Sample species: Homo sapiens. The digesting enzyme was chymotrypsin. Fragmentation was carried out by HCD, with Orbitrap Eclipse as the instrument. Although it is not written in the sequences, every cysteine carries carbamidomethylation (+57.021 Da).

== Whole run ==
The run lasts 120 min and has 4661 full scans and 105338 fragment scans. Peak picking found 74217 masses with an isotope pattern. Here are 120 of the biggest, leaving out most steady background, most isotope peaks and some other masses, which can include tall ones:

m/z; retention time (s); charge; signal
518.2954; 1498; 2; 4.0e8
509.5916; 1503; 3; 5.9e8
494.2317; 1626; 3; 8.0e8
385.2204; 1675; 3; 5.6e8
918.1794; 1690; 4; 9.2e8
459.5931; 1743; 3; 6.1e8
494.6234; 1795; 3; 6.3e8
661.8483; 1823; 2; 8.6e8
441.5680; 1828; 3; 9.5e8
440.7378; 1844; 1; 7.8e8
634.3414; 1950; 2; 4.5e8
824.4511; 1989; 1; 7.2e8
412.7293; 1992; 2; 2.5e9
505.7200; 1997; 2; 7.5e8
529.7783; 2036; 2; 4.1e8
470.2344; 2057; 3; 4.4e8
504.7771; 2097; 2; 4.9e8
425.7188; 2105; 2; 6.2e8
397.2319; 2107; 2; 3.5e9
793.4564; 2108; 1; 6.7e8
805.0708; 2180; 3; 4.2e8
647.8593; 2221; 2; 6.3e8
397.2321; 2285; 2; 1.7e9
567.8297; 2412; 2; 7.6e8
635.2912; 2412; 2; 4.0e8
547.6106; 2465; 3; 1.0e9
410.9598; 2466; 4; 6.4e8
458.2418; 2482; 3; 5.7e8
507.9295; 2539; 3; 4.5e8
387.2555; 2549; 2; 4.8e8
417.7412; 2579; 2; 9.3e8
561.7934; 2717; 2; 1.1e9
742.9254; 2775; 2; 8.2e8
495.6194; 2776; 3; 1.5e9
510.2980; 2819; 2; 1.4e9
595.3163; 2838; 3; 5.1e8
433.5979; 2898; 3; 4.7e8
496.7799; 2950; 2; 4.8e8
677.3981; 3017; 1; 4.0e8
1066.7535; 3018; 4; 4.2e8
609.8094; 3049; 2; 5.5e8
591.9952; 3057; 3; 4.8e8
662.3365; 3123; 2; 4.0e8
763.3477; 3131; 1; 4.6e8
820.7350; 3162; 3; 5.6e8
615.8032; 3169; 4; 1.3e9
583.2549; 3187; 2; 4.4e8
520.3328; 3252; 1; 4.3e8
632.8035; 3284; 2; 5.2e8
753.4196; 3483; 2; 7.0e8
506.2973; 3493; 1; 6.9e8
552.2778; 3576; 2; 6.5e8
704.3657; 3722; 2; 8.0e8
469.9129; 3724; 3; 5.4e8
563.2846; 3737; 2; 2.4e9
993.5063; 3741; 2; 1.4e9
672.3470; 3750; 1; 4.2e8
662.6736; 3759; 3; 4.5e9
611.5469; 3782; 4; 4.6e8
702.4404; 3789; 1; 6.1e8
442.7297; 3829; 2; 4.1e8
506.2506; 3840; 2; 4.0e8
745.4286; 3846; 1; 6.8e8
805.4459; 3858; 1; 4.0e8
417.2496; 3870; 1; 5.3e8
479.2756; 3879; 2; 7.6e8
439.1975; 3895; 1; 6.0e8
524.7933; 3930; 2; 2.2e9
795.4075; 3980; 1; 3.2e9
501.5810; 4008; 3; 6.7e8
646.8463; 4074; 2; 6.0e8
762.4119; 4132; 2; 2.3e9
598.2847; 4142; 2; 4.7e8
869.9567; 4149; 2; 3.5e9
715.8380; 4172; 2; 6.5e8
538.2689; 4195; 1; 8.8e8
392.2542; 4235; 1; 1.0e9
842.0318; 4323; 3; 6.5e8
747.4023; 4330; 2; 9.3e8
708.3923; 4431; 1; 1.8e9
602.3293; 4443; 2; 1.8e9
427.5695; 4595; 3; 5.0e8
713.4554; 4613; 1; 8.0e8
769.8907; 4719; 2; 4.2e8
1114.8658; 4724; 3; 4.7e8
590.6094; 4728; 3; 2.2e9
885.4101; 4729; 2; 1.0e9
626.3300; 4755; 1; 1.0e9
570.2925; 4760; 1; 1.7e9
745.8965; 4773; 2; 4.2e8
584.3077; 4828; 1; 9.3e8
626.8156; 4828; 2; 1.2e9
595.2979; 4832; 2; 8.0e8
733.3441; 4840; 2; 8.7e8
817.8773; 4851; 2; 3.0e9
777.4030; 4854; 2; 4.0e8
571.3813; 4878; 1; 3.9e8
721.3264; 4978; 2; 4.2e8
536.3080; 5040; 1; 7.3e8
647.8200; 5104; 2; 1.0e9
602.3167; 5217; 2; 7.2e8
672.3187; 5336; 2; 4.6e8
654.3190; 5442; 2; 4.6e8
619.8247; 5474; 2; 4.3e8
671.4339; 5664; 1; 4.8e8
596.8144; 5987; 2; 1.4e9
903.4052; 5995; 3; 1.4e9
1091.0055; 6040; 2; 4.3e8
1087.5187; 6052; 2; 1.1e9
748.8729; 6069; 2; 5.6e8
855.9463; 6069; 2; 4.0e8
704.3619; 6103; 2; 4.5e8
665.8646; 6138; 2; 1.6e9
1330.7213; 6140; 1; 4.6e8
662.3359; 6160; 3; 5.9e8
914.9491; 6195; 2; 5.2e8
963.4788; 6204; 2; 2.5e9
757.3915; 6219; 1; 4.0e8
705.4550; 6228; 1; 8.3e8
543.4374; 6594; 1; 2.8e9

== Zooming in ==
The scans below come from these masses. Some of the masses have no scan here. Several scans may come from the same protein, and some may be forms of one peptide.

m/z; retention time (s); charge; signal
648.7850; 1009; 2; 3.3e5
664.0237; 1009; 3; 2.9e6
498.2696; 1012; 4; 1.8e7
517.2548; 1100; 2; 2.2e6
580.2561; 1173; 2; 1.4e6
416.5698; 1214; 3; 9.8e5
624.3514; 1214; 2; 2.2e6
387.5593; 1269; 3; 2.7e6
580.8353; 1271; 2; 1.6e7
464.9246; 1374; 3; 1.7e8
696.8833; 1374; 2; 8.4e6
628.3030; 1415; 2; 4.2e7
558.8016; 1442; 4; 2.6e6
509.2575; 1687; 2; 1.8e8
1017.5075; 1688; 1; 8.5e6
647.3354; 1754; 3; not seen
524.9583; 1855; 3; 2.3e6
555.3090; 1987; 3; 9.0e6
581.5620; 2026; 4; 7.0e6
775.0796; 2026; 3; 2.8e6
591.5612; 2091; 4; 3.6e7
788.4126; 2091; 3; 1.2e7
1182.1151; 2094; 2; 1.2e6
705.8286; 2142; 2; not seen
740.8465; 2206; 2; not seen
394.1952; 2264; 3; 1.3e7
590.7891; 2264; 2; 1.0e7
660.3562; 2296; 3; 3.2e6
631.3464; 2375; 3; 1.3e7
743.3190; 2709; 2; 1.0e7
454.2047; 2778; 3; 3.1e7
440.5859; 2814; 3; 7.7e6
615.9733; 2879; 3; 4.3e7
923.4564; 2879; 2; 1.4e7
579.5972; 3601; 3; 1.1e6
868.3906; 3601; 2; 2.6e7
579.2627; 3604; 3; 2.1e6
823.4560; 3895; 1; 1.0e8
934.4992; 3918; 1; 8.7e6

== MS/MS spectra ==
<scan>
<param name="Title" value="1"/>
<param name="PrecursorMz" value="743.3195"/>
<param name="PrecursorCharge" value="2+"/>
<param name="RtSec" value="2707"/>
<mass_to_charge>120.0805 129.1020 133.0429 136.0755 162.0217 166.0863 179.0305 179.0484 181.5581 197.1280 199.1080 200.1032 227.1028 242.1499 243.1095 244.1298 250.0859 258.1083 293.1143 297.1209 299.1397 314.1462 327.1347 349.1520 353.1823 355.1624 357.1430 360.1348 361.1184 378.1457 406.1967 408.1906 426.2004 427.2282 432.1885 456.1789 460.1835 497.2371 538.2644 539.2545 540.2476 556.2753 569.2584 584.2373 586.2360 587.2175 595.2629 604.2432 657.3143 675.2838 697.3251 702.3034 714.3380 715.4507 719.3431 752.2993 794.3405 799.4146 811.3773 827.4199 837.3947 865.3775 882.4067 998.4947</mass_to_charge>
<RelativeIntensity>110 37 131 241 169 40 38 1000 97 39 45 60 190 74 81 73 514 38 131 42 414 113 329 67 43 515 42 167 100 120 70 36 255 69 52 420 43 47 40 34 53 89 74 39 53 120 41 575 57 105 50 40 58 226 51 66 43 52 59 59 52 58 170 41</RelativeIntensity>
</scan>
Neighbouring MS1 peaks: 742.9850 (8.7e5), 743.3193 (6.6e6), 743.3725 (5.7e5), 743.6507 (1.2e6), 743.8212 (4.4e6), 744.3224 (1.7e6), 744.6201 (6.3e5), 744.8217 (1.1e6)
What each peak is: 179.05 = y1; 604.24 = y5; 355.16 = int. PEQ; 250.09 = y2; 456.18 = b3; 299.14 = a2; 327.13 = b2; 426.20 = int. APEQ; 136.08 = Y immonium; 227.10 = int. PE; 882.41 = b7; 360.13 = y3-H2O; 133.04 = C(cam) immonium; 293.11 = int. YE; 378.15 = y3; 587.22 = y5-NH3; 314.15 = int. QNA; 675.28 = y6; 361.12 = y3-NH3; 243.11 = int. QN; 242.15 = int. IQ; 569.26 = b4; 406.20 = int. YEI; 200.10 = int. QA; 811.38 = b6; 865.38 = b7-NH3; 586.24 = y5-H2O; 697.33 = b5; 199.11 = int. PE-CO; 794.34 = b6-NH3; 258.11 = int. EQ
Proposed sequence: YYEIQNAPEQAC - firm, 99%

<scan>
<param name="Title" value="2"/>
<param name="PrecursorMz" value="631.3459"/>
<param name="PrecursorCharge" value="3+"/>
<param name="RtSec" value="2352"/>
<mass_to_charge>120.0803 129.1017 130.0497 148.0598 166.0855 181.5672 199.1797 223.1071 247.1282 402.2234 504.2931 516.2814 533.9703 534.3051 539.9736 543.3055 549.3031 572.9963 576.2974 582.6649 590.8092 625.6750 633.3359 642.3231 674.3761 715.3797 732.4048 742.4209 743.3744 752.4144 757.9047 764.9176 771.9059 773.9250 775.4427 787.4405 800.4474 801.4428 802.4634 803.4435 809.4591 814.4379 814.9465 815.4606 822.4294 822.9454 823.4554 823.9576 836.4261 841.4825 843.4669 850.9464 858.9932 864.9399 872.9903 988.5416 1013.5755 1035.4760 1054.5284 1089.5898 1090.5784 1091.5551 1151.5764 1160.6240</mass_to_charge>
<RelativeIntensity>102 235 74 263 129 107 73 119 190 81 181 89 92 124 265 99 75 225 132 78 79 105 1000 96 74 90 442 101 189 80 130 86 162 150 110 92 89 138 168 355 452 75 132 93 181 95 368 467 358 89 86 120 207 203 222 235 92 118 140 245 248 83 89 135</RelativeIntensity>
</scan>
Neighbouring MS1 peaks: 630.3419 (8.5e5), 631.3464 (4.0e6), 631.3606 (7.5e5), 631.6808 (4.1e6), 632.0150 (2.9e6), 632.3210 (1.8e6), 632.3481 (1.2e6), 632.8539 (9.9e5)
What each peak is: 633.34 = b5; 823.96 = b15^2 13C; 732.40 = b6; 823.46 = b15^2; 803.44 = b7; 148.06 = y1; 1089.59 = y10; 988.54 = y9; 872.99 = b16^2; 247.13 = y2; 504.29 = b4; 773.93 = b14^2; 1160.62 = y11; 814.95 = b15-NH3^2; 775.44 = a7; 625.68 = precursor-NH3^3; 715.38 = b6-NH3; 764.92 = b14-H2O^2; 402.22 = b7^2; 674.38 = y6; 130.05 = y1-H2O
Proposed sequence: RYLAEVATGEKRATVVE - firm, 99%

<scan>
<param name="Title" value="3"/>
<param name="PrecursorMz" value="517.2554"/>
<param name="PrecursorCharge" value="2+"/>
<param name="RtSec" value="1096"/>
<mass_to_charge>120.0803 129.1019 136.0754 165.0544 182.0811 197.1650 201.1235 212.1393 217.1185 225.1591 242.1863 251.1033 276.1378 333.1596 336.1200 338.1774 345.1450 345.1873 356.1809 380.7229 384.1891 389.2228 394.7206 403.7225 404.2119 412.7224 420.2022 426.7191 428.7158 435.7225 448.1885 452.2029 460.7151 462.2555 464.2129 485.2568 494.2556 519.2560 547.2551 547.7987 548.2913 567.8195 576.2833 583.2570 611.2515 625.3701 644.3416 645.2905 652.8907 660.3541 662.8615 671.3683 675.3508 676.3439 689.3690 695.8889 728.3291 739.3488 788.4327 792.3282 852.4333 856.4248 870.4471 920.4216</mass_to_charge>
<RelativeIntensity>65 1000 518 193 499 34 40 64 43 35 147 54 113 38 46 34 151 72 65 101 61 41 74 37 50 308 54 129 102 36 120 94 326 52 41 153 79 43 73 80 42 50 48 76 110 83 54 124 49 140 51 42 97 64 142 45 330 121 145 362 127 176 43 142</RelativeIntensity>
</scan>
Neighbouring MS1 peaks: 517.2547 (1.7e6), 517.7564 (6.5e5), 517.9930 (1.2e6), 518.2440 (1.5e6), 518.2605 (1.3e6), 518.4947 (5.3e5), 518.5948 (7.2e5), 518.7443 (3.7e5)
What each peak is: 136.08 = Y immonium; 182.08 = y1; 792.33 = y6; 728.33 = y6-CH4SO; 460.72 = y7^2; 856.42 = y7-CH4SO; 485.26 = precursor-CH4SO^2; 345.15 = y2; 242.19 = b2; 788.43 = b7-CH4SO; 920.42 = y7; 689.37 = b6; 426.72 = b7^2; 852.43 = b7; 645.29 = y5; 448.19 = int. M[+15.9949]KGD; 428.72 = y7-CH4SO^2; 452.20 = y7-NH3^2; 625.37 = b6-CH4SO; 345.19 = b6^2; 336.12 = int. GDY; 389.22 = b3; 464.21 = int. KGDY; 333.16 = int. M[+15.9949]KG; 225.16 = b2-NH3
Proposed sequence: LKM[+15.9949]KGDYY - firm, 98%

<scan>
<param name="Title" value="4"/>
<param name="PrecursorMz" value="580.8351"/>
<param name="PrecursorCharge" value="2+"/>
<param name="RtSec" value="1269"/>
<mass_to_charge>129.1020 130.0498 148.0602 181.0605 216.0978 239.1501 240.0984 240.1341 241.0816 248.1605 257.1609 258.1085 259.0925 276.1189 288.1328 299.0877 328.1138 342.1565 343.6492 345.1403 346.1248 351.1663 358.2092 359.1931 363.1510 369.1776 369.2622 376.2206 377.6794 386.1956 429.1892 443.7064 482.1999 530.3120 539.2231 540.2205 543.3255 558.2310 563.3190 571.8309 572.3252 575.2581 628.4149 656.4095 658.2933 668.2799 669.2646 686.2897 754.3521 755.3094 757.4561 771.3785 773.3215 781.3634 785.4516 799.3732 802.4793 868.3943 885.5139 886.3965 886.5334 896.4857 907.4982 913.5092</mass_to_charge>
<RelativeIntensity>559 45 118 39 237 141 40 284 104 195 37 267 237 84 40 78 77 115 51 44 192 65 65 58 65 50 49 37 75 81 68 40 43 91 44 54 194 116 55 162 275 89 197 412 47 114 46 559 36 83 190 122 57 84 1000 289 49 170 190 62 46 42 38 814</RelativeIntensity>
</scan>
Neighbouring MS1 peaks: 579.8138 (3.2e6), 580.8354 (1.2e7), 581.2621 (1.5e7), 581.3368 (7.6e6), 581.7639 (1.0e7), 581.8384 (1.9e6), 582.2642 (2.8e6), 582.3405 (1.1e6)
What each peak is: 785.45 = b7; 913.51 = b8; 656.41 = b6; 572.33 = precursor-NH3^2; 628.41 = a6; 248.16 = y2; 543.33 = b5; 757.46 = a7; 885.51 = a8; 571.83 = precursor-H2O^2; 239.15 = b2-NH3; 358.21 = y3-H2O; 359.19 = y3-NH3; 369.26 = b3; 896.49 = b8-NH3; 376.22 = y3
Proposed sequence: RVISSIEQKT - firm, 99%

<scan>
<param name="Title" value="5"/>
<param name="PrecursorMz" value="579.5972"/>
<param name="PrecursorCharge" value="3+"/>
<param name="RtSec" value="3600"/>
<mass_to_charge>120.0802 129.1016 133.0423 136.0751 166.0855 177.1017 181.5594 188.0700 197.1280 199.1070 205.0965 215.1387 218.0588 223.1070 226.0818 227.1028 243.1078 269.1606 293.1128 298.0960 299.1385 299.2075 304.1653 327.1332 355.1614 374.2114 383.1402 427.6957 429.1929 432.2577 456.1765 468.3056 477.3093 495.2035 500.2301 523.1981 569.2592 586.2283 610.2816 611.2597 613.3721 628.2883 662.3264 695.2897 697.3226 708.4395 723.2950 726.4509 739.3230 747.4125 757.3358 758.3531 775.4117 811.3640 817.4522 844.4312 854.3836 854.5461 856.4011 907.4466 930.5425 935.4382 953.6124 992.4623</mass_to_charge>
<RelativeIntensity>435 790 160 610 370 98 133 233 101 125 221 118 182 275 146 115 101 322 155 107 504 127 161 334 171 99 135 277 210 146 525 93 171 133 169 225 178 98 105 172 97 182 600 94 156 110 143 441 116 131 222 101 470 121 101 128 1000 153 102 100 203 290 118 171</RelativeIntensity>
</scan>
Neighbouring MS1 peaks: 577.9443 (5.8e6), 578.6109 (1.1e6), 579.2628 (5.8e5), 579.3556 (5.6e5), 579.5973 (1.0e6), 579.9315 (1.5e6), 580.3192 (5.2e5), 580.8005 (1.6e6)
What each peak is: 854.38 = y7; 136.08 = Y immonium; 456.18 = b3; 299.14 = a2; 327.13 = b2; 269.16 = y2; 427.70 = y7^2; 757.34 = y6; 429.19 = y3; 628.29 = y5; 569.26 = b4; 611.26 = y5-NH3; 355.16 = int. PEQ; 500.23 = y4; 133.04 = C(cam) immonium; 697.32 = b5; 811.36 = b6; 739.32 = y6-H2O; 586.23 = int. PEQAC
Proposed sequence: YYEIQNAPEQACHL selected as M+1 - firm, 99%

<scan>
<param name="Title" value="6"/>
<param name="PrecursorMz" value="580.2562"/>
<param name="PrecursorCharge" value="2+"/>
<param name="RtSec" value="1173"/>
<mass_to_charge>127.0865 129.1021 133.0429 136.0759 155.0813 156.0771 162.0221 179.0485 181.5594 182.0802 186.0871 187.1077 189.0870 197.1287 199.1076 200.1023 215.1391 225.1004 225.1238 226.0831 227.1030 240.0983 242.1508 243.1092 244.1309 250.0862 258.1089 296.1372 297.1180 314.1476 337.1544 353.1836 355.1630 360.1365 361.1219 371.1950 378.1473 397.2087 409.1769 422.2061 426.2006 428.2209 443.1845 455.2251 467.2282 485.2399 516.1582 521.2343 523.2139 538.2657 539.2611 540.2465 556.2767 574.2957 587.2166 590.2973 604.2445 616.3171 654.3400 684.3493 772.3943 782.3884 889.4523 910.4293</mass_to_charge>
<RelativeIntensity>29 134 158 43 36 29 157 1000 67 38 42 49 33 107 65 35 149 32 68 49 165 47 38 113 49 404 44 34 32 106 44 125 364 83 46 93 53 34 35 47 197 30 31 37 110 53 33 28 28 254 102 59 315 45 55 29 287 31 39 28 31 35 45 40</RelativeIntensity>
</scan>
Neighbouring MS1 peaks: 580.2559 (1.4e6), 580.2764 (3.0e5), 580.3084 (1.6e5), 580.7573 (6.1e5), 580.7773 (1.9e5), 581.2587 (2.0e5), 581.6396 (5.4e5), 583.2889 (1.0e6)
Compared with scan 1, the neutral mass is about 326.13 Da lighter. Recurring here: scan 1's y1, y2, y3 and y5. Shifted by that mass: scan 1's b5 to 371.20 (b3 here), b6 to 485.24 (b4 here), b7 to 556.28 (b5 here).
What each peak is: 179.05 = y1; 250.09 = y2; 355.16 = int. PEQ; 556.28 = b5; 604.24 = y5; 538.27 = b5-H2O; 426.20 = int. APEQ; 227.10 = int. PE; 133.04 = C(cam) immonium; 215.14 = a2; 353.18 = b3-H2O; 243.11 = int. QN; 467.23 = b4-H2O; 314.15 = int. QNA; 371.20 = b3; 360.14 = y3-H2O; 225.12 = b2-H2O; 199.11 = int. PE-CO; 587.22 = y5-NH3; 378.15 = y3; 485.24 = b4; 240.10 = int. EQ-H2O; 361.12 = y3-NH3; 337.15 = int. PEQ-H2O; 258.11 = int. EQ; 186.09 = int. NA; 910.43 = b8; 242.15 = int. IQ; 200.10 = int. QA
Proposed sequence: EIQNAPEQAC - firm, 99%

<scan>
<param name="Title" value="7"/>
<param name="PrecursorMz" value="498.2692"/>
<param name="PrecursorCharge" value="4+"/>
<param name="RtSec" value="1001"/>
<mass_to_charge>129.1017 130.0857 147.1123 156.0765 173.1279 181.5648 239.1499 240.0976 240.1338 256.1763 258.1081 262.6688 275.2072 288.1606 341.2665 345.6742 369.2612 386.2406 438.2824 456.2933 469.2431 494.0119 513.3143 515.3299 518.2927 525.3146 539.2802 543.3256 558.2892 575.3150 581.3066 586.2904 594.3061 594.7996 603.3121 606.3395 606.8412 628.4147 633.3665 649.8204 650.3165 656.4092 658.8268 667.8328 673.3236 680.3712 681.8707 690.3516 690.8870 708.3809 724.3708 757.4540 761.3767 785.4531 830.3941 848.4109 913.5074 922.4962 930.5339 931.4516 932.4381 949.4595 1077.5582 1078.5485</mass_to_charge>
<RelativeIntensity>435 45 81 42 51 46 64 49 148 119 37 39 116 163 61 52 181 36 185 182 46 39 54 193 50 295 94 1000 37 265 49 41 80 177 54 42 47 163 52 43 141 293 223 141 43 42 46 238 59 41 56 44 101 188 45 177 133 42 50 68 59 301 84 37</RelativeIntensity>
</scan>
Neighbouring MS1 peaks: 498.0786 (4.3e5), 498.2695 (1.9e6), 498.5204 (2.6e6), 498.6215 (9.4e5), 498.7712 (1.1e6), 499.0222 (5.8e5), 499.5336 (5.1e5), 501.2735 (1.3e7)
Compared with scan 4, this peptide measures about 829.39 Da heavier. Shared peaks include scan 4's b3, b5, b6, b7 and b8. Shifted by that mass: scan 4's y2 to 1077.56 (y10 here).
What each peak is: 543.33 = b5; 129.10 = y1-H2O; 949.46 = y9; 525.31 = b5-H2O; 656.41 = b6; 575.32 = y5; 690.35 = y6; 658.83 = y12-H2O^2; 515.33 = a5; 785.45 = b7; 438.28 = b4-H2O; 456.29 = b4; 369.26 = b3; 594.80 = y11-NH3^2; 848.41 = y8; 288.16 = y5^2; 628.41 = a6; 667.83 = y12^2; 913.51 = b8; 256.18 = b2; 275.21 = y2; 761.38 = y7; 539.28 = y10^2; 1077.56 = y10; 147.11 = y1; 594.31 = y11-H2O^2; 931.45 = y9-H2O; 239.15 = b2-NH3; 341.27 = a3; 932.44 = y9-NH3; 724.37 = y13^2; 603.31 = y11^2; 345.67 = y6^2; 518.29 = y4; 240.10 = int. EQ-H2O; 606.84 = b11-NH3^2; 130.09 = y1-NH3; 830.39 = y8-H2O; 757.45 = a7; 673.32 = y6-NH3; 606.34 = b11-H2O^2; 708.38 = b13^2; 494.01 = precursor-NH3^4; 558.29 = y5-NH3; 258.11 = int. EQ; 386.24 = y3-H2O
Proposed sequence: RVISSIEQKTSADGNEKK - firm, 99%

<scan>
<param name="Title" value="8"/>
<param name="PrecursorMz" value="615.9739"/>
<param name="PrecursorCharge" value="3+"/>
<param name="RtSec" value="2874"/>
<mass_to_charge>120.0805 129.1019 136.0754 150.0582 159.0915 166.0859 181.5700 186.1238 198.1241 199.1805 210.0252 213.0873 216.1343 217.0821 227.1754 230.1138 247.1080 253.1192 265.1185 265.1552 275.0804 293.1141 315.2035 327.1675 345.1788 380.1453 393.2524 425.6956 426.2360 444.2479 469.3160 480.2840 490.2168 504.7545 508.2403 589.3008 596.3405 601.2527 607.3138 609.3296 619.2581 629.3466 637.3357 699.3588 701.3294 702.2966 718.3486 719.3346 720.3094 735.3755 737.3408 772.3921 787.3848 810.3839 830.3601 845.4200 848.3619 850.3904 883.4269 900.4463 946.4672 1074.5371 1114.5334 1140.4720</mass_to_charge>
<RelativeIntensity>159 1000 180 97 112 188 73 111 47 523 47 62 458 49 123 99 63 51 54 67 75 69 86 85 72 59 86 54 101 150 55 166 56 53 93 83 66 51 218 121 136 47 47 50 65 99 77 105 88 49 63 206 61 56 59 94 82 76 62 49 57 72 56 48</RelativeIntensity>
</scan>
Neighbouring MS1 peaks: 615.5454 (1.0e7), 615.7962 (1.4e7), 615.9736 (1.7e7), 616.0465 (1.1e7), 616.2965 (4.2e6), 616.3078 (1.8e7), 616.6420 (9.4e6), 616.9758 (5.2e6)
What each peak is: 199.18 = a2; 772.39 = y6; 166.09 = y1; 136.08 = Y immonium; 480.28 = y4; 120.08 = F immonium; 444.25 = int. ESKV; 227.18 = b2; 609.33 = y5; 845.42 = b7; 508.24 = int. YESK; 315.20 = int. SKV; 393.25 = y3; 327.17 = int. ESK-H2O; 345.18 = int. ESK; 1074.54 = b9; 265.16 = y2; 883.43 = y7-NH3; 380.15 = int. YES; 946.47 = b8; 810.38 = y13^2; 469.32 = b4; 699.36 = b6-NH3; 900.45 = y7; 629.35 = b5
Proposed sequence: LIKNCSETQYESKVF - firm, 99%

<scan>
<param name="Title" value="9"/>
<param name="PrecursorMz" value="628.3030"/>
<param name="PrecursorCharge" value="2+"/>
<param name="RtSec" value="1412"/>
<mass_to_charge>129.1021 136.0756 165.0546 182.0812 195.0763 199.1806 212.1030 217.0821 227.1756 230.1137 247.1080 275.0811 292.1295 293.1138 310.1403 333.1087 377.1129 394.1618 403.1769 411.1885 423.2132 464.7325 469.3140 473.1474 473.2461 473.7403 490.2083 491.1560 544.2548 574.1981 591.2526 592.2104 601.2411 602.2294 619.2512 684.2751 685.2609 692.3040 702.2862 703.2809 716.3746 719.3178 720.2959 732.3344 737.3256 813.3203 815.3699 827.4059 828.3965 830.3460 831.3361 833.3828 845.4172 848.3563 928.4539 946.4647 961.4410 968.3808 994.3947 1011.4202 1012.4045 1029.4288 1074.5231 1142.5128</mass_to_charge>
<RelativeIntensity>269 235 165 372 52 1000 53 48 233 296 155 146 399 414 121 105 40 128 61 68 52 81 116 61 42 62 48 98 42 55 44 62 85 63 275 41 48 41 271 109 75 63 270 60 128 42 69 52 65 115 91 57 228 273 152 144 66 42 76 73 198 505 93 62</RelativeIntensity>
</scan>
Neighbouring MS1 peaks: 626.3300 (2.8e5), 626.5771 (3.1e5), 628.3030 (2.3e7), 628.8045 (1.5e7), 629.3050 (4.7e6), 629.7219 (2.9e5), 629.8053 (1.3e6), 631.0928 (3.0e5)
Against scan 8, this peptide measures about 590.31 Da lighter. Recurring here: scan 8's b2, b4, b7, b8 and b9. Shifted by that mass: that scan's y6 to 182.08 (y1 here), y7 to 310.14 (y2 here).
What each peak is: 199.18 = a2; 1029.43 = y8; 293.11 = y2-NH3; 292.13 = y2-H2O; 182.08 = y1; 230.11 = int. TQ; 136.08 = Y immonium; 227.18 = b2; 845.42 = b7; 1012.40 = y8-NH3; 928.45 = b8-H2O; 275.08 = int. NC; 946.46 = b8; 394.16 = y3-NH3; 310.14 = y2; 469.31 = b4; 491.16 = int. NCSE; 1074.52 = b9; 464.73 = b8-H2O^2; 716.37 = b6; 1011.42 = y8-H2O; 411.19 = y3; 828.40 = b7-NH3; 1142.51 = y9; 473.74 = b8^2; 403.18 = int. KNC; 212.10 = int. TQ-H2O; 827.41 = b7-H2O; 423.21 = b7^2; 490.21 = int. KNCS; 217.08 = int. SE; 377.11 = int. CSE
Proposed sequence: LIKNCSETQY - firm, 99%

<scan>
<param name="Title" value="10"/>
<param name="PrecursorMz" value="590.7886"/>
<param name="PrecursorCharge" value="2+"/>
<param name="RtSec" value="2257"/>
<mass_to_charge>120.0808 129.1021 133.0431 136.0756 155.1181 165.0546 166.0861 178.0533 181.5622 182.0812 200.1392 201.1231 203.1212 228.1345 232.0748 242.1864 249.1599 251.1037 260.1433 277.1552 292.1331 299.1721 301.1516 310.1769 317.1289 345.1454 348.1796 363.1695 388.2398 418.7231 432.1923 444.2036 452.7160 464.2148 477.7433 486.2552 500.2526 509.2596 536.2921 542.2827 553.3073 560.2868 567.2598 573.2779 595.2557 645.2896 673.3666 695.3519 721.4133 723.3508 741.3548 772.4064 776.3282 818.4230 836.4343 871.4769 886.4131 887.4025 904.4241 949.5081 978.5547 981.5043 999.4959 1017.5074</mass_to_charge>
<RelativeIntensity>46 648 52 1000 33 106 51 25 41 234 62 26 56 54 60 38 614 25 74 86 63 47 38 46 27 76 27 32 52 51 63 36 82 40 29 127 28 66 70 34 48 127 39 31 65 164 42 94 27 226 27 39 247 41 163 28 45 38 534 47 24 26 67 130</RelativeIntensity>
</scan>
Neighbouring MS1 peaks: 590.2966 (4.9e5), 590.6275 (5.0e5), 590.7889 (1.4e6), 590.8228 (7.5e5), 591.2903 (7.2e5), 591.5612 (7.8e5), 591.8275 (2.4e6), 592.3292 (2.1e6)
Compared with scan 3, the neutral mass is about 147.07 Da heavier. The peaks in common include scan 3's y1, y2 and y5. Moved by the same mass, divided by the ion's charge: scan 3's b3 to 536.29 (b4 here), b6 to 836.43 (b7 here), b6^2 to 418.72 (b7^2 here), b7 to 999.50 (b8 here), b7^2 to 500.25 (b8^2 here).
What each peak is: 136.08 = Y immonium; 249.16 = a2; 904.42 = y7; 776.33 = y6; 182.08 = y1; 645.29 = y5; 836.43 = b7; 1017.51 = y8; 277.16 = b2; 452.72 = y7^2; 345.15 = y2; 260.14 = int. KM; 536.29 = b4; 999.50 = b8; 509.26 = y8^2; 432.19 = int. MKGD; 388.24 = int. KMK; 418.72 = b7^2; 886.41 = y7-H2O; 818.42 = b7-H2O; 464.21 = int. KGDY; 242.19 = int. LK; 301.15 = int. KGD; 887.40 = y7-NH3; 444.20 = y7-NH3^2; 500.25 = b8^2; 721.41 = b6
Proposed sequence: YLKMKGDYY - firm, 99%

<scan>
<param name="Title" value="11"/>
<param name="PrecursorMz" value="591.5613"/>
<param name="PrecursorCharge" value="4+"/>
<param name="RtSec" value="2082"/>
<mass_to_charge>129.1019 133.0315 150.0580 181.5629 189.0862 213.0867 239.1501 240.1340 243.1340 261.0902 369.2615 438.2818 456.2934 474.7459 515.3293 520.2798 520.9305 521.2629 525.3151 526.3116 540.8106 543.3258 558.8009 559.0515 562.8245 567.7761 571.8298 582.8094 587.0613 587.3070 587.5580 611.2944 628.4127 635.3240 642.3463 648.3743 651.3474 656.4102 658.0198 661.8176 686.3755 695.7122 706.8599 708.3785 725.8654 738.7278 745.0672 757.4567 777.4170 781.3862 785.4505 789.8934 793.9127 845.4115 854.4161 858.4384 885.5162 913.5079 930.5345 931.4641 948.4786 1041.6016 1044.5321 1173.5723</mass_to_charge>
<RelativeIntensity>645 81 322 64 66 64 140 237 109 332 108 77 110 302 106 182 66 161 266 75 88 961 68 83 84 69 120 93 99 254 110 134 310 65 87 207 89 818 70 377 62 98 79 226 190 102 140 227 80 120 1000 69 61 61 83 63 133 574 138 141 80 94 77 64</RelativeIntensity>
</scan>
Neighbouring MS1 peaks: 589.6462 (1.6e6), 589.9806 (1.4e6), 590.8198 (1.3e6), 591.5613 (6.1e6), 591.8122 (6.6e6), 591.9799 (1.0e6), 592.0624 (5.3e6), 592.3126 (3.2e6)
Compared with scan 7, this peptide measures about 373.17 Da heavier. Recurring here: that scan's b3, b4, b5, b6, b7, b8 and b13^2. Shifted by that mass, divided by the ion's charge: scan 7's y1 to 520.28 (y4 here), y2 to 648.37 (y5 here), y5 to 948.48 (y8 here), y5^2 to 474.75 (y8^2 here), y10^2 to 725.87 (y13^2 here).
What each peak is: 785.45 = b7; 543.33 = b5; 656.41 = b6; 913.51 = b8; 661.82 = y12^2; 261.09 = y2-H2O; 150.06 = y1; 628.41 = a6; 474.75 = y8^2; 525.32 = b5-H2O; 587.31 = precursor-NH3^4; 757.46 = a7; 708.38 = b13^2; 648.37 = y5; 725.87 = y13^2; 520.28 = y4; 931.46 = y8-NH3; 239.15 = b2-NH3; 611.29 = y11^2; 885.52 = a8; 781.39 = y14-NH3^2; 571.83 = b10^2; 456.29 = b4; 587.56 = precursor-NH3^4 13C; 243.13 = int. IE; 369.26 = b3; 515.33 = a5; 738.73 = b20^3; 587.06 = precursor-H2O^4; 695.71 = b19^3; 1041.60 = b9; 642.35 = b12-NH3^2; 562.82 = b10-H2O^2; 854.42 = y15^2; 777.42 = y6; 948.48 = y8; 438.28 = b4-H2O; 658.02 = b18^3; 567.78 = y10^2; 789.89 = y14^2; 189.09 = int. TS; 858.44 = b16^2; 845.41 = y15-H2O^2; 793.91 = b15^2
Proposed sequence: RVISSIEQKTSADGNEKKIEM - firm, 99%

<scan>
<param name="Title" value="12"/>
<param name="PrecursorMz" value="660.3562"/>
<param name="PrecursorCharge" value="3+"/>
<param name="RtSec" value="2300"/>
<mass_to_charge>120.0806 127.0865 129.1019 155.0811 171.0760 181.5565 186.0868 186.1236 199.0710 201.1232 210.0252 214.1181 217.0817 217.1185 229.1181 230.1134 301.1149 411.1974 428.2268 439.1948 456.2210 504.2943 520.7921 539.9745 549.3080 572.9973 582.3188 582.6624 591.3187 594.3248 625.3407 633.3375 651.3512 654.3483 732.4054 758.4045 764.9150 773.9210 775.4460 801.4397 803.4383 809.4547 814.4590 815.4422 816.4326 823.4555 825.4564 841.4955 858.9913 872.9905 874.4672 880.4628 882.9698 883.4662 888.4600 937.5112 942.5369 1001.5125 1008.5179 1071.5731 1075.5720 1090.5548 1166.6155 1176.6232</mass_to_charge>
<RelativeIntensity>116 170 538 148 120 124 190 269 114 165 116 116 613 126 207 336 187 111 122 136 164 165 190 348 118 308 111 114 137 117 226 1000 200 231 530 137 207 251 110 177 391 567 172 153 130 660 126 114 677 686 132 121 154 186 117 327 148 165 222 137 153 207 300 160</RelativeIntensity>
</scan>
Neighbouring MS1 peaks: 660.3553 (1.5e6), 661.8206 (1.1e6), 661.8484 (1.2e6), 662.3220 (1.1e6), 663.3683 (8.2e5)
Against scan 2, this peptide measures about 87.03 Da heavier. Recurring here: that scan's b4, b5, b6, b7, b14^2, b15^2 and b16^2. Moved by the same mass: that scan's y9 to 1075.57 (y10 here), y10 to 1176.62 (y11 here).
What each peak is: 633.34 = b5; 872.99 = b16^2; 823.46 = b15^2; 217.08 = y2-H2O; 732.41 = b6; 803.44 = b7; 230.11 = int. ATG; 937.51 = b17^2; 773.92 = b14^2; 654.35 = precursor-H2O^3; 764.92 = b14-H2O^2; 1090.55 = b10; 504.29 = b4; 1176.62 = y11; 1075.57 = y10; 775.45 = a7
Proposed sequence: RYLAEVATGEKRATVVES - firm, 99%

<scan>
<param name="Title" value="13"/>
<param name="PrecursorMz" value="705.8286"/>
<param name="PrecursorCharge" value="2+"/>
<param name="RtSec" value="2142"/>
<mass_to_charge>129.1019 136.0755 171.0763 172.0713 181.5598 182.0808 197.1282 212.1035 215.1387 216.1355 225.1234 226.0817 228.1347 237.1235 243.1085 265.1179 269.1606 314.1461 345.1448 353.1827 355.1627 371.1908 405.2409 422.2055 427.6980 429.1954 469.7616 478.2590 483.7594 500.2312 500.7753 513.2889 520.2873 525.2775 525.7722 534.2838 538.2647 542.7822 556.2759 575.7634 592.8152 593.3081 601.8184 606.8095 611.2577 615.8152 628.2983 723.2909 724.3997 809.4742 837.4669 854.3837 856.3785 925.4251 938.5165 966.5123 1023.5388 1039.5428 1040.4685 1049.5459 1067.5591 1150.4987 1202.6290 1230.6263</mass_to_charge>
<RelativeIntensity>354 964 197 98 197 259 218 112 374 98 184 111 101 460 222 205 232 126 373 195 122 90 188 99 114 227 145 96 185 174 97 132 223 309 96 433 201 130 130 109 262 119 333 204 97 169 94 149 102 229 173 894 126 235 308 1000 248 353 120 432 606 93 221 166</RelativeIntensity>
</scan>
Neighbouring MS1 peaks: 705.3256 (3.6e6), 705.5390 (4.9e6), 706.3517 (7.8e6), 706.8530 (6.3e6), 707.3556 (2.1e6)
What each peak is: 854.38 = y7; 215.14 = a2; 925.43 = y8; 269.16 = y2; 429.20 = y3; 538.26 = b5-H2O; 353.18 = b3-H2O; 225.12 = b2-H2O; 500.23 = y4; 723.29 = int. PEQACH; 556.28 = b5; 314.15 = int. QNA; 355.16 = int. PEQ; 427.70 = y7^2; 575.76 = y10-NH3^2; 611.26 = y5-NH3; 628.30 = y5; 1150.50 = y10-NH3; 371.19 = b3
Proposed sequence: EIQNAPEQACHL selected as M+1 - firm, 99%

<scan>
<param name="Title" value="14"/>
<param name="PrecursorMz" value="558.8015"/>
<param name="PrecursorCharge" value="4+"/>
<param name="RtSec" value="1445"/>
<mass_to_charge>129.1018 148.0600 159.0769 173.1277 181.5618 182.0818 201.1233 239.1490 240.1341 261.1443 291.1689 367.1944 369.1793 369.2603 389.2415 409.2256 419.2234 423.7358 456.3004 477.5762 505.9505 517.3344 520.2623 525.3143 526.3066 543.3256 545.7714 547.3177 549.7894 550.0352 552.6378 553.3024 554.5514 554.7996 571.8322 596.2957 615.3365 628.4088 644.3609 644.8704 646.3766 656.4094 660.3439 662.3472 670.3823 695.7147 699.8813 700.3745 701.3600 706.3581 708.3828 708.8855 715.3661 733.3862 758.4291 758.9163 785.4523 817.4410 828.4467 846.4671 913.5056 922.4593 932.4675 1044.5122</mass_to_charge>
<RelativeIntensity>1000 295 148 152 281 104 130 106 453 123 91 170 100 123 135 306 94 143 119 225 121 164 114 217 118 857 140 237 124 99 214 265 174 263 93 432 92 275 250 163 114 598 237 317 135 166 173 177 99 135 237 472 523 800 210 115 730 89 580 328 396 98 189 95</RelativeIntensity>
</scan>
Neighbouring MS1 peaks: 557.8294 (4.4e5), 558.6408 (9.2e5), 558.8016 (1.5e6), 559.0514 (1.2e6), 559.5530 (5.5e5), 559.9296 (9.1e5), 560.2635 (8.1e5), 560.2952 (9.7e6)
Relative to scan 11, the neutral mass is about 131.04 Da lighter. The peaks in common include that scan's b3, b5, b6, b7, b8, b10^2, b13^2 and b19^3. Moved by the same mass, divided by the ion's charge: that scan's y4 to 389.24 (y3 here), y5 to 517.33 (y4 here), y6 to 646.38 (y5 here), y8 to 817.44 (y7 here), y8^2 to 409.23 (y7^2 here).
What each peak is: 543.33 = b5; 785.45 = b7; 656.41 = b6; 715.37 = y13-H2O^2; 596.30 = y11^2; 913.51 = b8; 409.23 = y7^2; 148.06 = y1; 708.38 = b13^2; 660.34 = y12^2; 525.31 = b5-H2O; 932.47 = y8; 695.71 = b19^3; 517.33 = y4; 173.13 = int. IS-CO; 159.08 = int. SA; 545.77 = y10^2; 389.24 = y3; 201.12 = int. IS; 261.14 = y2; 369.26 = b3; 646.38 = y5; 239.15 = b2-NH3; 571.83 = b10^2; 817.44 = y7
Proposed sequence: RVISSIEQKTSADGNEKKIE - firm, 99%

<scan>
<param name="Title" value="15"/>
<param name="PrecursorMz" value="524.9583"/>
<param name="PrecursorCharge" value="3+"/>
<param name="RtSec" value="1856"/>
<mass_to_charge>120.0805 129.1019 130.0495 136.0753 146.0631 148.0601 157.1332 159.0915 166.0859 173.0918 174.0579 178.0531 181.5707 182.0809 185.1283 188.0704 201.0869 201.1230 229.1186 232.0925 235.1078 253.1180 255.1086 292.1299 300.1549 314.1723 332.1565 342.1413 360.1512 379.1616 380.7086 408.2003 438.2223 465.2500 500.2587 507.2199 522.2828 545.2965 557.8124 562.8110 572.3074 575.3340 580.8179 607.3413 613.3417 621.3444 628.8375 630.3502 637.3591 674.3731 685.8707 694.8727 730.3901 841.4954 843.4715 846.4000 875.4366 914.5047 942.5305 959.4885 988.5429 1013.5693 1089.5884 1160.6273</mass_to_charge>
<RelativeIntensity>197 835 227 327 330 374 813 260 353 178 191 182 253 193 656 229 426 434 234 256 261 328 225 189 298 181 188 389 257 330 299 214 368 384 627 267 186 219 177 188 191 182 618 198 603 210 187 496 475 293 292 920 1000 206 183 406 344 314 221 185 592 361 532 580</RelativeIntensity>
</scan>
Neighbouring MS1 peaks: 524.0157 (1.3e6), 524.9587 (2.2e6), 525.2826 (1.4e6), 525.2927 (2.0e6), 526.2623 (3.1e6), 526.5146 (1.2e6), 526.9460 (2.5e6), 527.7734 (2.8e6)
Relative to scan 2, this peptide measures about 319.16 Da lighter. The peaks in common include that scan's y1, y9, y10 and y11. Moved by the same mass: that scan's b4 to 185.13 (b2 here), b5 to 314.17 (b3 here).
What each peak is: 730.39 = y14^2; 694.87 = y13^2; 157.13 = a2; 185.13 = b2; 580.82 = y11^2; 988.54 = y9; 1160.63 = y11; 1089.59 = y10; 630.35 = y12^2; 148.06 = y1; 300.15 = int. AEV; 685.87 = y13-H2O^2; 229.12 = y2-H2O; 130.05 = y1-H2O; 545.30 = y10^2; 621.34 = y12-H2O^2; 572.31 = y11-NH3^2; 314.17 = b3
Proposed sequence: LAEVATGEKRATVVE - firm, 99%

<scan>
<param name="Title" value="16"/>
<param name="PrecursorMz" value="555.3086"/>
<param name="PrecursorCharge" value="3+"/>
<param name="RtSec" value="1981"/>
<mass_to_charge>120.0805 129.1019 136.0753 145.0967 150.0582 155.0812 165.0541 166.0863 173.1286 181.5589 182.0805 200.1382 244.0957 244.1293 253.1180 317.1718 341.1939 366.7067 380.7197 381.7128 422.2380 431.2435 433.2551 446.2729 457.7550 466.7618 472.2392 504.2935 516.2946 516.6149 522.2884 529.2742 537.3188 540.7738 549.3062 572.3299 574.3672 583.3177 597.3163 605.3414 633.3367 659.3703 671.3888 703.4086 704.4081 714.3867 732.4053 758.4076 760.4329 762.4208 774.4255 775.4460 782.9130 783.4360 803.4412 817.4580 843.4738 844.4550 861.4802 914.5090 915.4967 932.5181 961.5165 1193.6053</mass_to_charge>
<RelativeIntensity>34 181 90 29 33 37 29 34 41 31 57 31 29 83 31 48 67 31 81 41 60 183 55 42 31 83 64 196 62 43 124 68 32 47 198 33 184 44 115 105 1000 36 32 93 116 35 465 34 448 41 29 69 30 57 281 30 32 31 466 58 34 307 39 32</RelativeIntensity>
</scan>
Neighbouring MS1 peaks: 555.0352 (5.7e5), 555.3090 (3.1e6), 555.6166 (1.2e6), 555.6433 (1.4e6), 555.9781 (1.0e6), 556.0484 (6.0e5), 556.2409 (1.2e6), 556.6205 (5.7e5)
Relative to scan 2, the neutral mass is about 228.11 Da lighter. The peaks in common include that scan's b4, b5, b6 and b7. Moved by the same mass: scan 2's y6 to 446.27 (y4 here), y9 to 760.43 (y7 here), y10 to 861.48 (y8 here), y11 to 932.52 (y9 here).
What each peak is: 633.34 = b5; 861.48 = y8; 732.41 = b6; 760.43 = y7; 932.52 = y9; 803.44 = b7; 549.31 = precursor-H2O^3; 504.29 = b4; 574.37 = y5; 431.24 = y8^2; 704.41 = a6; 605.34 = a5; 703.41 = y6; 136.08 = Y immonium; 466.76 = y9^2; 380.72 = y7^2; 775.45 = a7; 516.29 = y10^2; 422.24 = y8-H2O^2; 914.51 = y9-H2O; 433.26 = b3; 317.17 = b5^2; 446.27 = y4; 961.52 = b9; 915.50 = y9-NH3; 843.47 = y8-H2O; 844.46 = y8-NH3; 366.71 = b6^2; 457.76 = y9-H2O^2
Proposed sequence: RYLAEVATGEKRATV - firm, 99%

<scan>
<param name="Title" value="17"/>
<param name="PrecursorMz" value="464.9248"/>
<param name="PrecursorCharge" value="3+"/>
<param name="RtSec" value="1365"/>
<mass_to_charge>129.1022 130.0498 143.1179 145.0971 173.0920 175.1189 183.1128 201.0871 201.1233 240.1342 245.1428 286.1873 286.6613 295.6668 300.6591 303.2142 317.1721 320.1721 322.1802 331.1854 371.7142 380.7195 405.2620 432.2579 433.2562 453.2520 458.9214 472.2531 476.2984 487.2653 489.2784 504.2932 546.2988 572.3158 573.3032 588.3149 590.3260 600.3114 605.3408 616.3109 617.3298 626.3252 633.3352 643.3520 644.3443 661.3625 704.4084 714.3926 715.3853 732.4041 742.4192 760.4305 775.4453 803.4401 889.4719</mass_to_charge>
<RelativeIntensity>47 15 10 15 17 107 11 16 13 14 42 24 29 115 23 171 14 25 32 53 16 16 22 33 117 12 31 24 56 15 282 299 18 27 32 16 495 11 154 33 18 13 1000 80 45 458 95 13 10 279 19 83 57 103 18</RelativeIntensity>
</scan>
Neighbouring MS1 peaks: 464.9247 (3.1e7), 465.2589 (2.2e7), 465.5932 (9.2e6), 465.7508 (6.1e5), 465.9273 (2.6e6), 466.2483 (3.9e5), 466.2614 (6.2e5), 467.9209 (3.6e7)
Compared with scan 16, the neutral mass is about 271.15 Da lighter. Shared peaks include scan 16's b3, b4, b5, b5^2, b6 and b7. Shifted by that mass, divided by the ion's charge: that scan's y4 to 175.12 (y1 here), y5 to 303.21 (y2 here), y6 to 432.26 (y3 here), y7 to 489.28 (y4 here), y7^2 to 245.14 (y4^2 here).
What each peak is: 633.34 = b5; 590.33 = y5; 661.36 = y6; 504.29 = b4; 489.28 = y4; 732.40 = b6; 303.21 = y2; 605.34 = a5; 433.26 = b3; 295.67 = y5^2; 175.12 = y1; 803.44 = b7; 704.41 = a6; 760.43 = y7; 643.35 = y6-H2O; 775.45 = a7; 476.30 = a4; 331.19 = y6^2; 245.14 = y4^2; 432.26 = y3; 616.31 = b5-NH3; 322.18 = y6-H2O^2; 573.30 = y5-NH3; 458.92 = precursor-H2O^3; 286.66 = y5-H2O^2; 572.32 = y5-H2O; 320.17 = b2; 472.25 = y4-NH3; 286.19 = y2-NH3; 405.26 = a3; 742.42 = y7-H2O; 889.47 = y8; 173.09 = int. AT; 380.72 = y7^2; 201.09 = int. AE; 371.71 = y7-H2O^2; 487.27 = b4-NH3; 145.10 = int. AT-CO; 317.17 = b5^2; 714.39 = b6-H2O
Proposed sequence: RYLAEVATGEKR - firm, 99%

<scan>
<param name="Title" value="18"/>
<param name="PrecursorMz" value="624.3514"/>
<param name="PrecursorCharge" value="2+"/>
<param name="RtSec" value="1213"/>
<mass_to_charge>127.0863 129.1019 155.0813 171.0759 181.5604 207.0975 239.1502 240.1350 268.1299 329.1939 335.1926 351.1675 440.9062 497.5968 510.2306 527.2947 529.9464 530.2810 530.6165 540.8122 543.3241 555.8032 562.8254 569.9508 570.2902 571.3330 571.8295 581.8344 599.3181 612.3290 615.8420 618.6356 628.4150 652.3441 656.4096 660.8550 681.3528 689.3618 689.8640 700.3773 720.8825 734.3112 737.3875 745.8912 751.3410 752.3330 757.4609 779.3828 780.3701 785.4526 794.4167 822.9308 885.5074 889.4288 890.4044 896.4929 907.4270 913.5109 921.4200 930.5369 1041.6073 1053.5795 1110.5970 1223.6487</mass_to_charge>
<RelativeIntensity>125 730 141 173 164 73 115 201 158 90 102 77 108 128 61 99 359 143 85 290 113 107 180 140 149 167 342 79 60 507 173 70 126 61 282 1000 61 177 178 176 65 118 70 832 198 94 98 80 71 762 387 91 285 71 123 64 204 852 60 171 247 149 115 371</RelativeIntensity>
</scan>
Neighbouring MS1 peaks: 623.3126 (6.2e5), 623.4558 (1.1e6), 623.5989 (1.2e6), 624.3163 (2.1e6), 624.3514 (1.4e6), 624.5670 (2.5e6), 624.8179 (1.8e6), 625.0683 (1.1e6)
Against scan 4, this peptide measures about 87.03 Da heavier. Recurring here: that scan's b5, b6, b7 and b8. Shifted by that mass: that scan's y2 to 335.19 (y3 here).
What each peak is: 913.51 = b8; 785.45 = b7; 571.83 = b10^2; 656.41 = b6; 1041.61 = b9; 562.83 = b10-H2O^2; 615.84 = precursor-NH3^2; 628.42 = a6; 239.15 = b2-NH3; 543.32 = b5; 335.19 = y3; 757.46 = a7; 207.10 = y2
Proposed sequence: RVISSIEQKTS - firm, 99%

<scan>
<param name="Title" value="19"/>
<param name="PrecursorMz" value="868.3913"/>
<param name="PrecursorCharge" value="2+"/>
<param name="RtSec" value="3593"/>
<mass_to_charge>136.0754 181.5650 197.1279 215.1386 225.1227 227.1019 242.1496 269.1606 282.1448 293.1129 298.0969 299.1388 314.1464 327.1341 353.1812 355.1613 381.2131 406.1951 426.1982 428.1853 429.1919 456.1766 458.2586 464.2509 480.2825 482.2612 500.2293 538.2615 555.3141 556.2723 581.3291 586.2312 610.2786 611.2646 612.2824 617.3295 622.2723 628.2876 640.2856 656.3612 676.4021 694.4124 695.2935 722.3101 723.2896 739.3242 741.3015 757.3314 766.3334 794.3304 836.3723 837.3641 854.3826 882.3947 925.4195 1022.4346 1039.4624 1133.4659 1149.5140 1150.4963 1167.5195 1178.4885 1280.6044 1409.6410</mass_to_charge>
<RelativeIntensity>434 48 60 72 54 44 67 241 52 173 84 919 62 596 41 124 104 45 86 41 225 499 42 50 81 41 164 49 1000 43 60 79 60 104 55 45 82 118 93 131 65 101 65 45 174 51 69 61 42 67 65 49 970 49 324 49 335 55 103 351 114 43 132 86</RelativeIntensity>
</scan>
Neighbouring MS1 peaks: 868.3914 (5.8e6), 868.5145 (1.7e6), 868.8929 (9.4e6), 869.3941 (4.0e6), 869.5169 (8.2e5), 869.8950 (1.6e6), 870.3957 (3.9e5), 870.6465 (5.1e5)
Against scan 1, the neutral mass is about 250.14 Da heavier. The peaks in common include that scan's b2, b3 and b7. Shifted by that mass: scan 1's y1 to 429.19 (y3 here), y2 to 500.23 (y4 here), y3 to 628.29 (y5 here), y5 to 854.38 (y7 here), y6 to 925.42 (y8 here).
What each peak is: 854.38 = y7; 299.14 = a2; 327.13 = b2; 456.18 = b3; 136.08 = Y immonium; 1150.50 = y10-NH3; 1039.46 = y9; 925.42 = y8; 269.16 = y2; 429.19 = y3; 723.29 = int. PEQACH; 293.11 = int. YE; 500.23 = y4; 1280.60 = y11; 355.16 = int. PEQ; 628.29 = y5; 1167.52 = y10; 611.26 = y5-NH3; 1149.51 = y10-H2O; 1409.64 = y12; 426.20 = int. APEQ; 298.10 = int. CH; 586.23 = int. PEQAC; 794.33 = b6-NH3; 242.15 = int. IQ; 836.37 = y7-H2O; 314.15 = int. QNA; 757.33 = y6; 739.32 = y6-H2O; 837.36 = y7-NH3; 1022.43 = y9-NH3; 882.39 = b7; 406.20 = int. YEI; 227.10 = int. PE; 428.19 = a3
Proposed sequence: YYEIQNAPEQACHL - firm, 99%

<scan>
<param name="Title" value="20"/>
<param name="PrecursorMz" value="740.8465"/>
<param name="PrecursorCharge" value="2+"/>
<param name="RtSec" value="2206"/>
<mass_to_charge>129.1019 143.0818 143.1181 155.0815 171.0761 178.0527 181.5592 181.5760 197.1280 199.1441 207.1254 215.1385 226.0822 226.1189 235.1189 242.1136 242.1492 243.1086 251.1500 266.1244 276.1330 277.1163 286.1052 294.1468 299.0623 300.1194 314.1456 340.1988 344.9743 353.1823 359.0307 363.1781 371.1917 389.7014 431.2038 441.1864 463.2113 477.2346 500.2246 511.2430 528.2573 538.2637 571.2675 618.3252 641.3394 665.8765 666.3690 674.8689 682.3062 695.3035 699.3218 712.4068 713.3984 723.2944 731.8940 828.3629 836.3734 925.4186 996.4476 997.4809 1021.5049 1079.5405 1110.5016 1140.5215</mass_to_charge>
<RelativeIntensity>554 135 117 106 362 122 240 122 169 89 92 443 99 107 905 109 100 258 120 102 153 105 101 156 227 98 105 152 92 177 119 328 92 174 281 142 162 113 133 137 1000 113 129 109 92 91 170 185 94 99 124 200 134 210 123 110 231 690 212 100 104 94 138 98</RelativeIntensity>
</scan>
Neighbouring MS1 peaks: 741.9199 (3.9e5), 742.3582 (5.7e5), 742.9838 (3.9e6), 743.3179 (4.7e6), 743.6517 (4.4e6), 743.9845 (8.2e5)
Against scan 6, this peptide measures about 321.18 Da heavier. Recurring here: that scan's b3. Moved by the same mass: scan 6's y1 to 500.22 (y4 here), y2 to 571.27 (y5 here), y3 to 699.32 (y6 here), y5 to 925.42 (y8 here).
What each peak is: 925.42 = y8; 215.14 = a2; 996.45 = y9; 353.18 = b3-H2O; 463.21 = y8^2; 340.20 = y3; 1110.50 = y10; 500.22 = y4; 571.27 = y5; 699.32 = y6; 538.26 = b5-H2O; 828.36 = y7; 314.15 = int. QNA; 682.31 = y6-NH3; 371.19 = b3
Proposed sequence: EIQNAPEQACHLA - firm, 99%

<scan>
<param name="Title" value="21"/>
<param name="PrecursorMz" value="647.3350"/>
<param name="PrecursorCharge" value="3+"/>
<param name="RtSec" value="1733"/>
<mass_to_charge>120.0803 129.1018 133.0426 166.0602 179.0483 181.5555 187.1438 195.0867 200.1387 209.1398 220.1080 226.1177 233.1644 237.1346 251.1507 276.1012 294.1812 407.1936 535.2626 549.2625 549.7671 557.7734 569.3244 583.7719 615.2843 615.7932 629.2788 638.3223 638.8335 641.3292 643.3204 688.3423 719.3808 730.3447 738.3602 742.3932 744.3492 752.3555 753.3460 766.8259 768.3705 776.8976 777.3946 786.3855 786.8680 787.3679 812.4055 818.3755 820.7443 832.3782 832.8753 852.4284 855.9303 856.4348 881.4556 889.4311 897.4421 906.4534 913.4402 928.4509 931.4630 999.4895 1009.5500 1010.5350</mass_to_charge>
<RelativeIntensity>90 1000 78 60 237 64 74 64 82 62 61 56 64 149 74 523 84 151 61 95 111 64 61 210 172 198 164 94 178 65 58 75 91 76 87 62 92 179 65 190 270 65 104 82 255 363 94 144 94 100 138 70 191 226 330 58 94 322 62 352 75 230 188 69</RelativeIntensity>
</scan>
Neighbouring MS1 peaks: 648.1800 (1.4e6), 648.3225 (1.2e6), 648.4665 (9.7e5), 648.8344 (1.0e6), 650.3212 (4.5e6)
What each peak is: 881.46 = y7; 906.45 = y16^2; 768.37 = y6; 856.43 = y15^2 13C; 855.93 = y15^2; 1009.55 = y8; 777.39 = y13^2 13C; 812.41 = y14^2; 897.44 = y16-H2O^2; 719.38 = y12^2; 641.33 = precursor-H2O^3; 776.90 = y13^2; 913.44 = b9-H2O; 569.32 = y9^2
Proposed sequence: KTSADGNEKKIEMVRAY - firm, 99%

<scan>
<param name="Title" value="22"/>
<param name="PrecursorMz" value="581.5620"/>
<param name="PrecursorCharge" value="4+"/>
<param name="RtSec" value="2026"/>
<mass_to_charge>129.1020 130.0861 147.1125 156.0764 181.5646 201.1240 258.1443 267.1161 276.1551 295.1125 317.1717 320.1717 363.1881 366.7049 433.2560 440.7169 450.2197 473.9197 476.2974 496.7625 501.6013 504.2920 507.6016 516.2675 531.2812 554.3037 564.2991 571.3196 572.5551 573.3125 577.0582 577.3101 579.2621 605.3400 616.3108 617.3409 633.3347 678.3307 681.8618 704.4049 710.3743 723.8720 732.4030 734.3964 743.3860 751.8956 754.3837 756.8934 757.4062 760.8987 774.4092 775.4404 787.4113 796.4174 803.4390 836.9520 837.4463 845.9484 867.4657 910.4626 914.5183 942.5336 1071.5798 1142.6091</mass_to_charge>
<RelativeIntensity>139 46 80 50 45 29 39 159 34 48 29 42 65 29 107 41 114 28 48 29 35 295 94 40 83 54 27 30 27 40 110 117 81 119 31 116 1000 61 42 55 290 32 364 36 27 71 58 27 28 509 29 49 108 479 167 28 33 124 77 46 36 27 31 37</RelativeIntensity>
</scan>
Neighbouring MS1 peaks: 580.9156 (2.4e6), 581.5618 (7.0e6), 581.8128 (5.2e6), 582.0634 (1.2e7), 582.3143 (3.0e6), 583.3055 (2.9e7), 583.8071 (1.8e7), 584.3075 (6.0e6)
Compared with scan 12, the neutral mass is about 344.17 Da heavier. Shared peaks include that scan's b4, b5, b6 and b7.
What each peak is: 633.33 = b5; 760.90 = y14^2; 796.42 = y15^2; 732.40 = b6; 504.29 = b4; 710.37 = y13^2; 803.44 = b7; 129.10 = y1-H2O; 845.95 = y16^2; 605.34 = a5; 577.31 = precursor-NH3^4; 617.34 = y11^2; 450.22 = y4; 577.06 = precursor-H2O^4; 787.41 = y15-H2O^2; 433.26 = b3; 507.60 = y14^3; 531.28 = y15^3; 579.26 = y5; 147.11 = y1; 751.90 = y14-H2O^2; 363.19 = y3; 678.33 = y6; 704.40 = a6; 775.44 = a7; 476.30 = a4; 130.09 = y1-NH3; 681.86 = y12^2; 320.17 = b2; 258.14 = y2-H2O; 276.16 = y2; 837.45 = y16-NH3^2; 616.31 = b5-NH3; 366.70 = b6^2; 201.12 = int. TV; 317.17 = b5^2; 473.92 = y13^3; 836.95 = y16-H2O^2; 564.30 = y16^3
Proposed sequence: RYLAEVATGEKRATVVESSEK - firm, 99%

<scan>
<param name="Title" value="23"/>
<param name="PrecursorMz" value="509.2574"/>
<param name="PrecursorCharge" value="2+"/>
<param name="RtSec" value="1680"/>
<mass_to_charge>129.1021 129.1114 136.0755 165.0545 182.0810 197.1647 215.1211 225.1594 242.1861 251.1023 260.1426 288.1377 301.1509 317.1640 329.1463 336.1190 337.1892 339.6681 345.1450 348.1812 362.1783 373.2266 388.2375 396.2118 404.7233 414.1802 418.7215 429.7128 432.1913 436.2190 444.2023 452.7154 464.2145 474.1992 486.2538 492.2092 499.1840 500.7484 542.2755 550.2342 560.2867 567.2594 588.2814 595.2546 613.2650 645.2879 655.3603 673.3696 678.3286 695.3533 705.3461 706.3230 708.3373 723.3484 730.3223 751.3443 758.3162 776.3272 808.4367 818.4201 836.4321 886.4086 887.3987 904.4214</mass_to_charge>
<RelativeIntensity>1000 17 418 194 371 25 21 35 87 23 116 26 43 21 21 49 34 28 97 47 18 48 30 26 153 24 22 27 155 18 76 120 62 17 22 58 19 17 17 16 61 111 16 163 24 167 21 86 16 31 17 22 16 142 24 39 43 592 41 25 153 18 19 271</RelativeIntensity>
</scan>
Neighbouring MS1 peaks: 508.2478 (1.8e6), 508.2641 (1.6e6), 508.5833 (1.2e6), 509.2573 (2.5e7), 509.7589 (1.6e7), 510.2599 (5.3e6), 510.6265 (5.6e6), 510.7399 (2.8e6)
Against scan 3, this peptide measures about 16.00 Da lighter. Recurring here: that scan's b2, y1, y2 and y5. Moved by the same mass, divided by the ion's charge: scan 3's b3 to 373.23, b6 to 673.37, b6^2 to 337.19, b7 to 836.43, b7^2 to 418.72.
What each peak is: 776.33 = y6; 136.08 = Y immonium; 182.08 = y1; 904.42 = y7; 645.29 = y5; 432.19 = int. MKGD; 836.43 = b7; 452.72 = y7^2; 260.14 = int. KM; 345.15 = y2; 242.19 = b2; 673.37 = b6; 444.20 = y7-NH3^2; 464.21 = int. KGDY; 336.12 = int. GDY; 373.23 = b3; 758.32 = y6-H2O; 301.15 = int. KGD; 808.44 = a7; 225.16 = b2-NH3; 337.19 = b6^2; 388.24 = int. KMK; 818.42 = b7-H2O; 418.72 = b7^2; 317.16 = int. MKG; 655.36 = b6-H2O; 499.18 = y4-H2O; 887.40 = y7-NH3; 886.41 = y7-H2O; 500.75 = precursor-NH3^2
Proposed sequence: LKMKGDYY - firm, 99%

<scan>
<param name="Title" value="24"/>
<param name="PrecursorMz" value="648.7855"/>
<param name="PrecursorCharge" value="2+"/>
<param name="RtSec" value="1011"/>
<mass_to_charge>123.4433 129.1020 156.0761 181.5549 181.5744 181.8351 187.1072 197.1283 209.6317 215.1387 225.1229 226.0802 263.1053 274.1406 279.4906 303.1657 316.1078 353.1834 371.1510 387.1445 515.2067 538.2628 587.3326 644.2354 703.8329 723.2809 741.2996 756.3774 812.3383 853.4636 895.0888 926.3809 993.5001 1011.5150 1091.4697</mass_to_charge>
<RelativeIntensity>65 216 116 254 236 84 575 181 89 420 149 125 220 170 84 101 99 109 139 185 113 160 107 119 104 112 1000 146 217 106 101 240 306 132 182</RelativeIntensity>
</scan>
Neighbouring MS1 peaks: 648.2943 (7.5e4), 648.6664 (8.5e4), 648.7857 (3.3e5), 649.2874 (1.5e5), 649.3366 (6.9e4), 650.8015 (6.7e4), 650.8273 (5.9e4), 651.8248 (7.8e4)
Against scan 6, this peptide measures about 137.06 Da heavier. Shifted by that mass: scan 6's y1 to 316.11 (y2 here), y2 to 387.14 (y3 here), y3 to 515.21 (y4 here), y5 to 741.30 (y6 here).
What each peak is: 741.30 = y6; 215.14 = a2; 926.38 = y8; 812.34 = y7; 387.14 = y3; 538.26 = b5-H2O; 225.12 = b2-H2O; 371.15 = y6^2; 156.08 = y1; 515.21 = y4; 723.28 = y6-H2O; 353.18 = b3-H2O; 316.11 = y2
Proposed sequence: EIQNAPEQACH - firm, 99%

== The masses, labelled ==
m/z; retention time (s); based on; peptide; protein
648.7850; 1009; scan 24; EIQNAPEQACH; YWHAG
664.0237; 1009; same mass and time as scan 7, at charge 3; RVISSIEQKTSADGNEKK; YWHAG
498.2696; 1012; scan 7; RVISSIEQKTSADGNEKK; YWHAG
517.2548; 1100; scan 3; LKM[+15.9949]KGDYY; YWHAG (or a close relative)
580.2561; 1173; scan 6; EIQNAPEQAC; YWHAG (or a close relative)
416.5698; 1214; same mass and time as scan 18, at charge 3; RVISSIEQKTS; YWHAG
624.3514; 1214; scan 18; RVISSIEQKTS; YWHAG
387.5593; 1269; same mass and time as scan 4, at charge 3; RVISSIEQKT; YWHAG (or a close relative)
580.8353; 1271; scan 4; RVISSIEQKT; YWHAG (or a close relative)
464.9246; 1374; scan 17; RYLAEVATGEKR; YWHAG
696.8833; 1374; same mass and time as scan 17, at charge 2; RYLAEVATGEKR; YWHAG
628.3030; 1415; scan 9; LIKNCSETQY; YWHAG
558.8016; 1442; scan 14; RVISSIEQKTSADGNEKKIE; YWHAG
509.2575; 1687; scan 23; LKMKGDYY; YWHAG (or a close relative)
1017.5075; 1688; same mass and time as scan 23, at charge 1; LKMKGDYY; YWHAG (or a close relative)
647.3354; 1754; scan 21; KTSADGNEKKIEMVRAY; YWHAG
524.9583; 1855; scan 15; LAEVATGEKRATVVE; YWHAG
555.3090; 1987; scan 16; RYLAEVATGEKRATV; YWHAG
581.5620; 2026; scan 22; RYLAEVATGEKRATVVESSEK; YWHAG
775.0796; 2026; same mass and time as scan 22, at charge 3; RYLAEVATGEKRATVVESSEK; YWHAG
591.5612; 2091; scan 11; RVISSIEQKTSADGNEKKIEM; YWHAG
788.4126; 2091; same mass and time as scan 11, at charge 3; RVISSIEQKTSADGNEKKIEM; YWHAG
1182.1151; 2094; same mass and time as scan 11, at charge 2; RVISSIEQKTSADGNEKKIEM; YWHAG
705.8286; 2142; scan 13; EIQNAPEQACHL selected as M+1; YWHAG
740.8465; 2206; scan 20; EIQNAPEQACHLA; YWHAG
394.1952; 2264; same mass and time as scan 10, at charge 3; YLKMKGDYY; YWHAG (or a close relative)
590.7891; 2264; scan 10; YLKMKGDYY; YWHAG (or a close relative)
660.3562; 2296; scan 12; RYLAEVATGEKRATVVES; YWHAG
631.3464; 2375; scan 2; RYLAEVATGEKRATVVE; YWHAG
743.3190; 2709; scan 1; YYEIQNAPEQAC; YWHAG (or a close relative)
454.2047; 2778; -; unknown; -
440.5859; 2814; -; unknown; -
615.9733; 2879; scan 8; LIKNCSETQYESKVF; YWHAG
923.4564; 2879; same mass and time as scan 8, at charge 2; LIKNCSETQYESKVF; YWHAG
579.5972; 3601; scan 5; YYEIQNAPEQACHL selected as M+1; YWHAG
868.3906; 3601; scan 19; YYEIQNAPEQACHL; YWHAG
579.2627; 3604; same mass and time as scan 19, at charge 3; YYEIQNAPEQACHL; YWHAG
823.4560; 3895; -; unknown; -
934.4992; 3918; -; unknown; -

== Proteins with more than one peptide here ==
- Scans 1, 2, 3, 4, 5, 6, 7, 8, 9, 10, 11, 12, 13, 14, 15, 16, 17, 18, 19, 20, 21, 22, 23 and 24: 22 peptides of 14-3-3 protein gamma (YWHAG, P61981). These scans cover residues 61-85, 108-152 and 183-197 of its 247 residues. 5 of the peptides could also come from a close relative.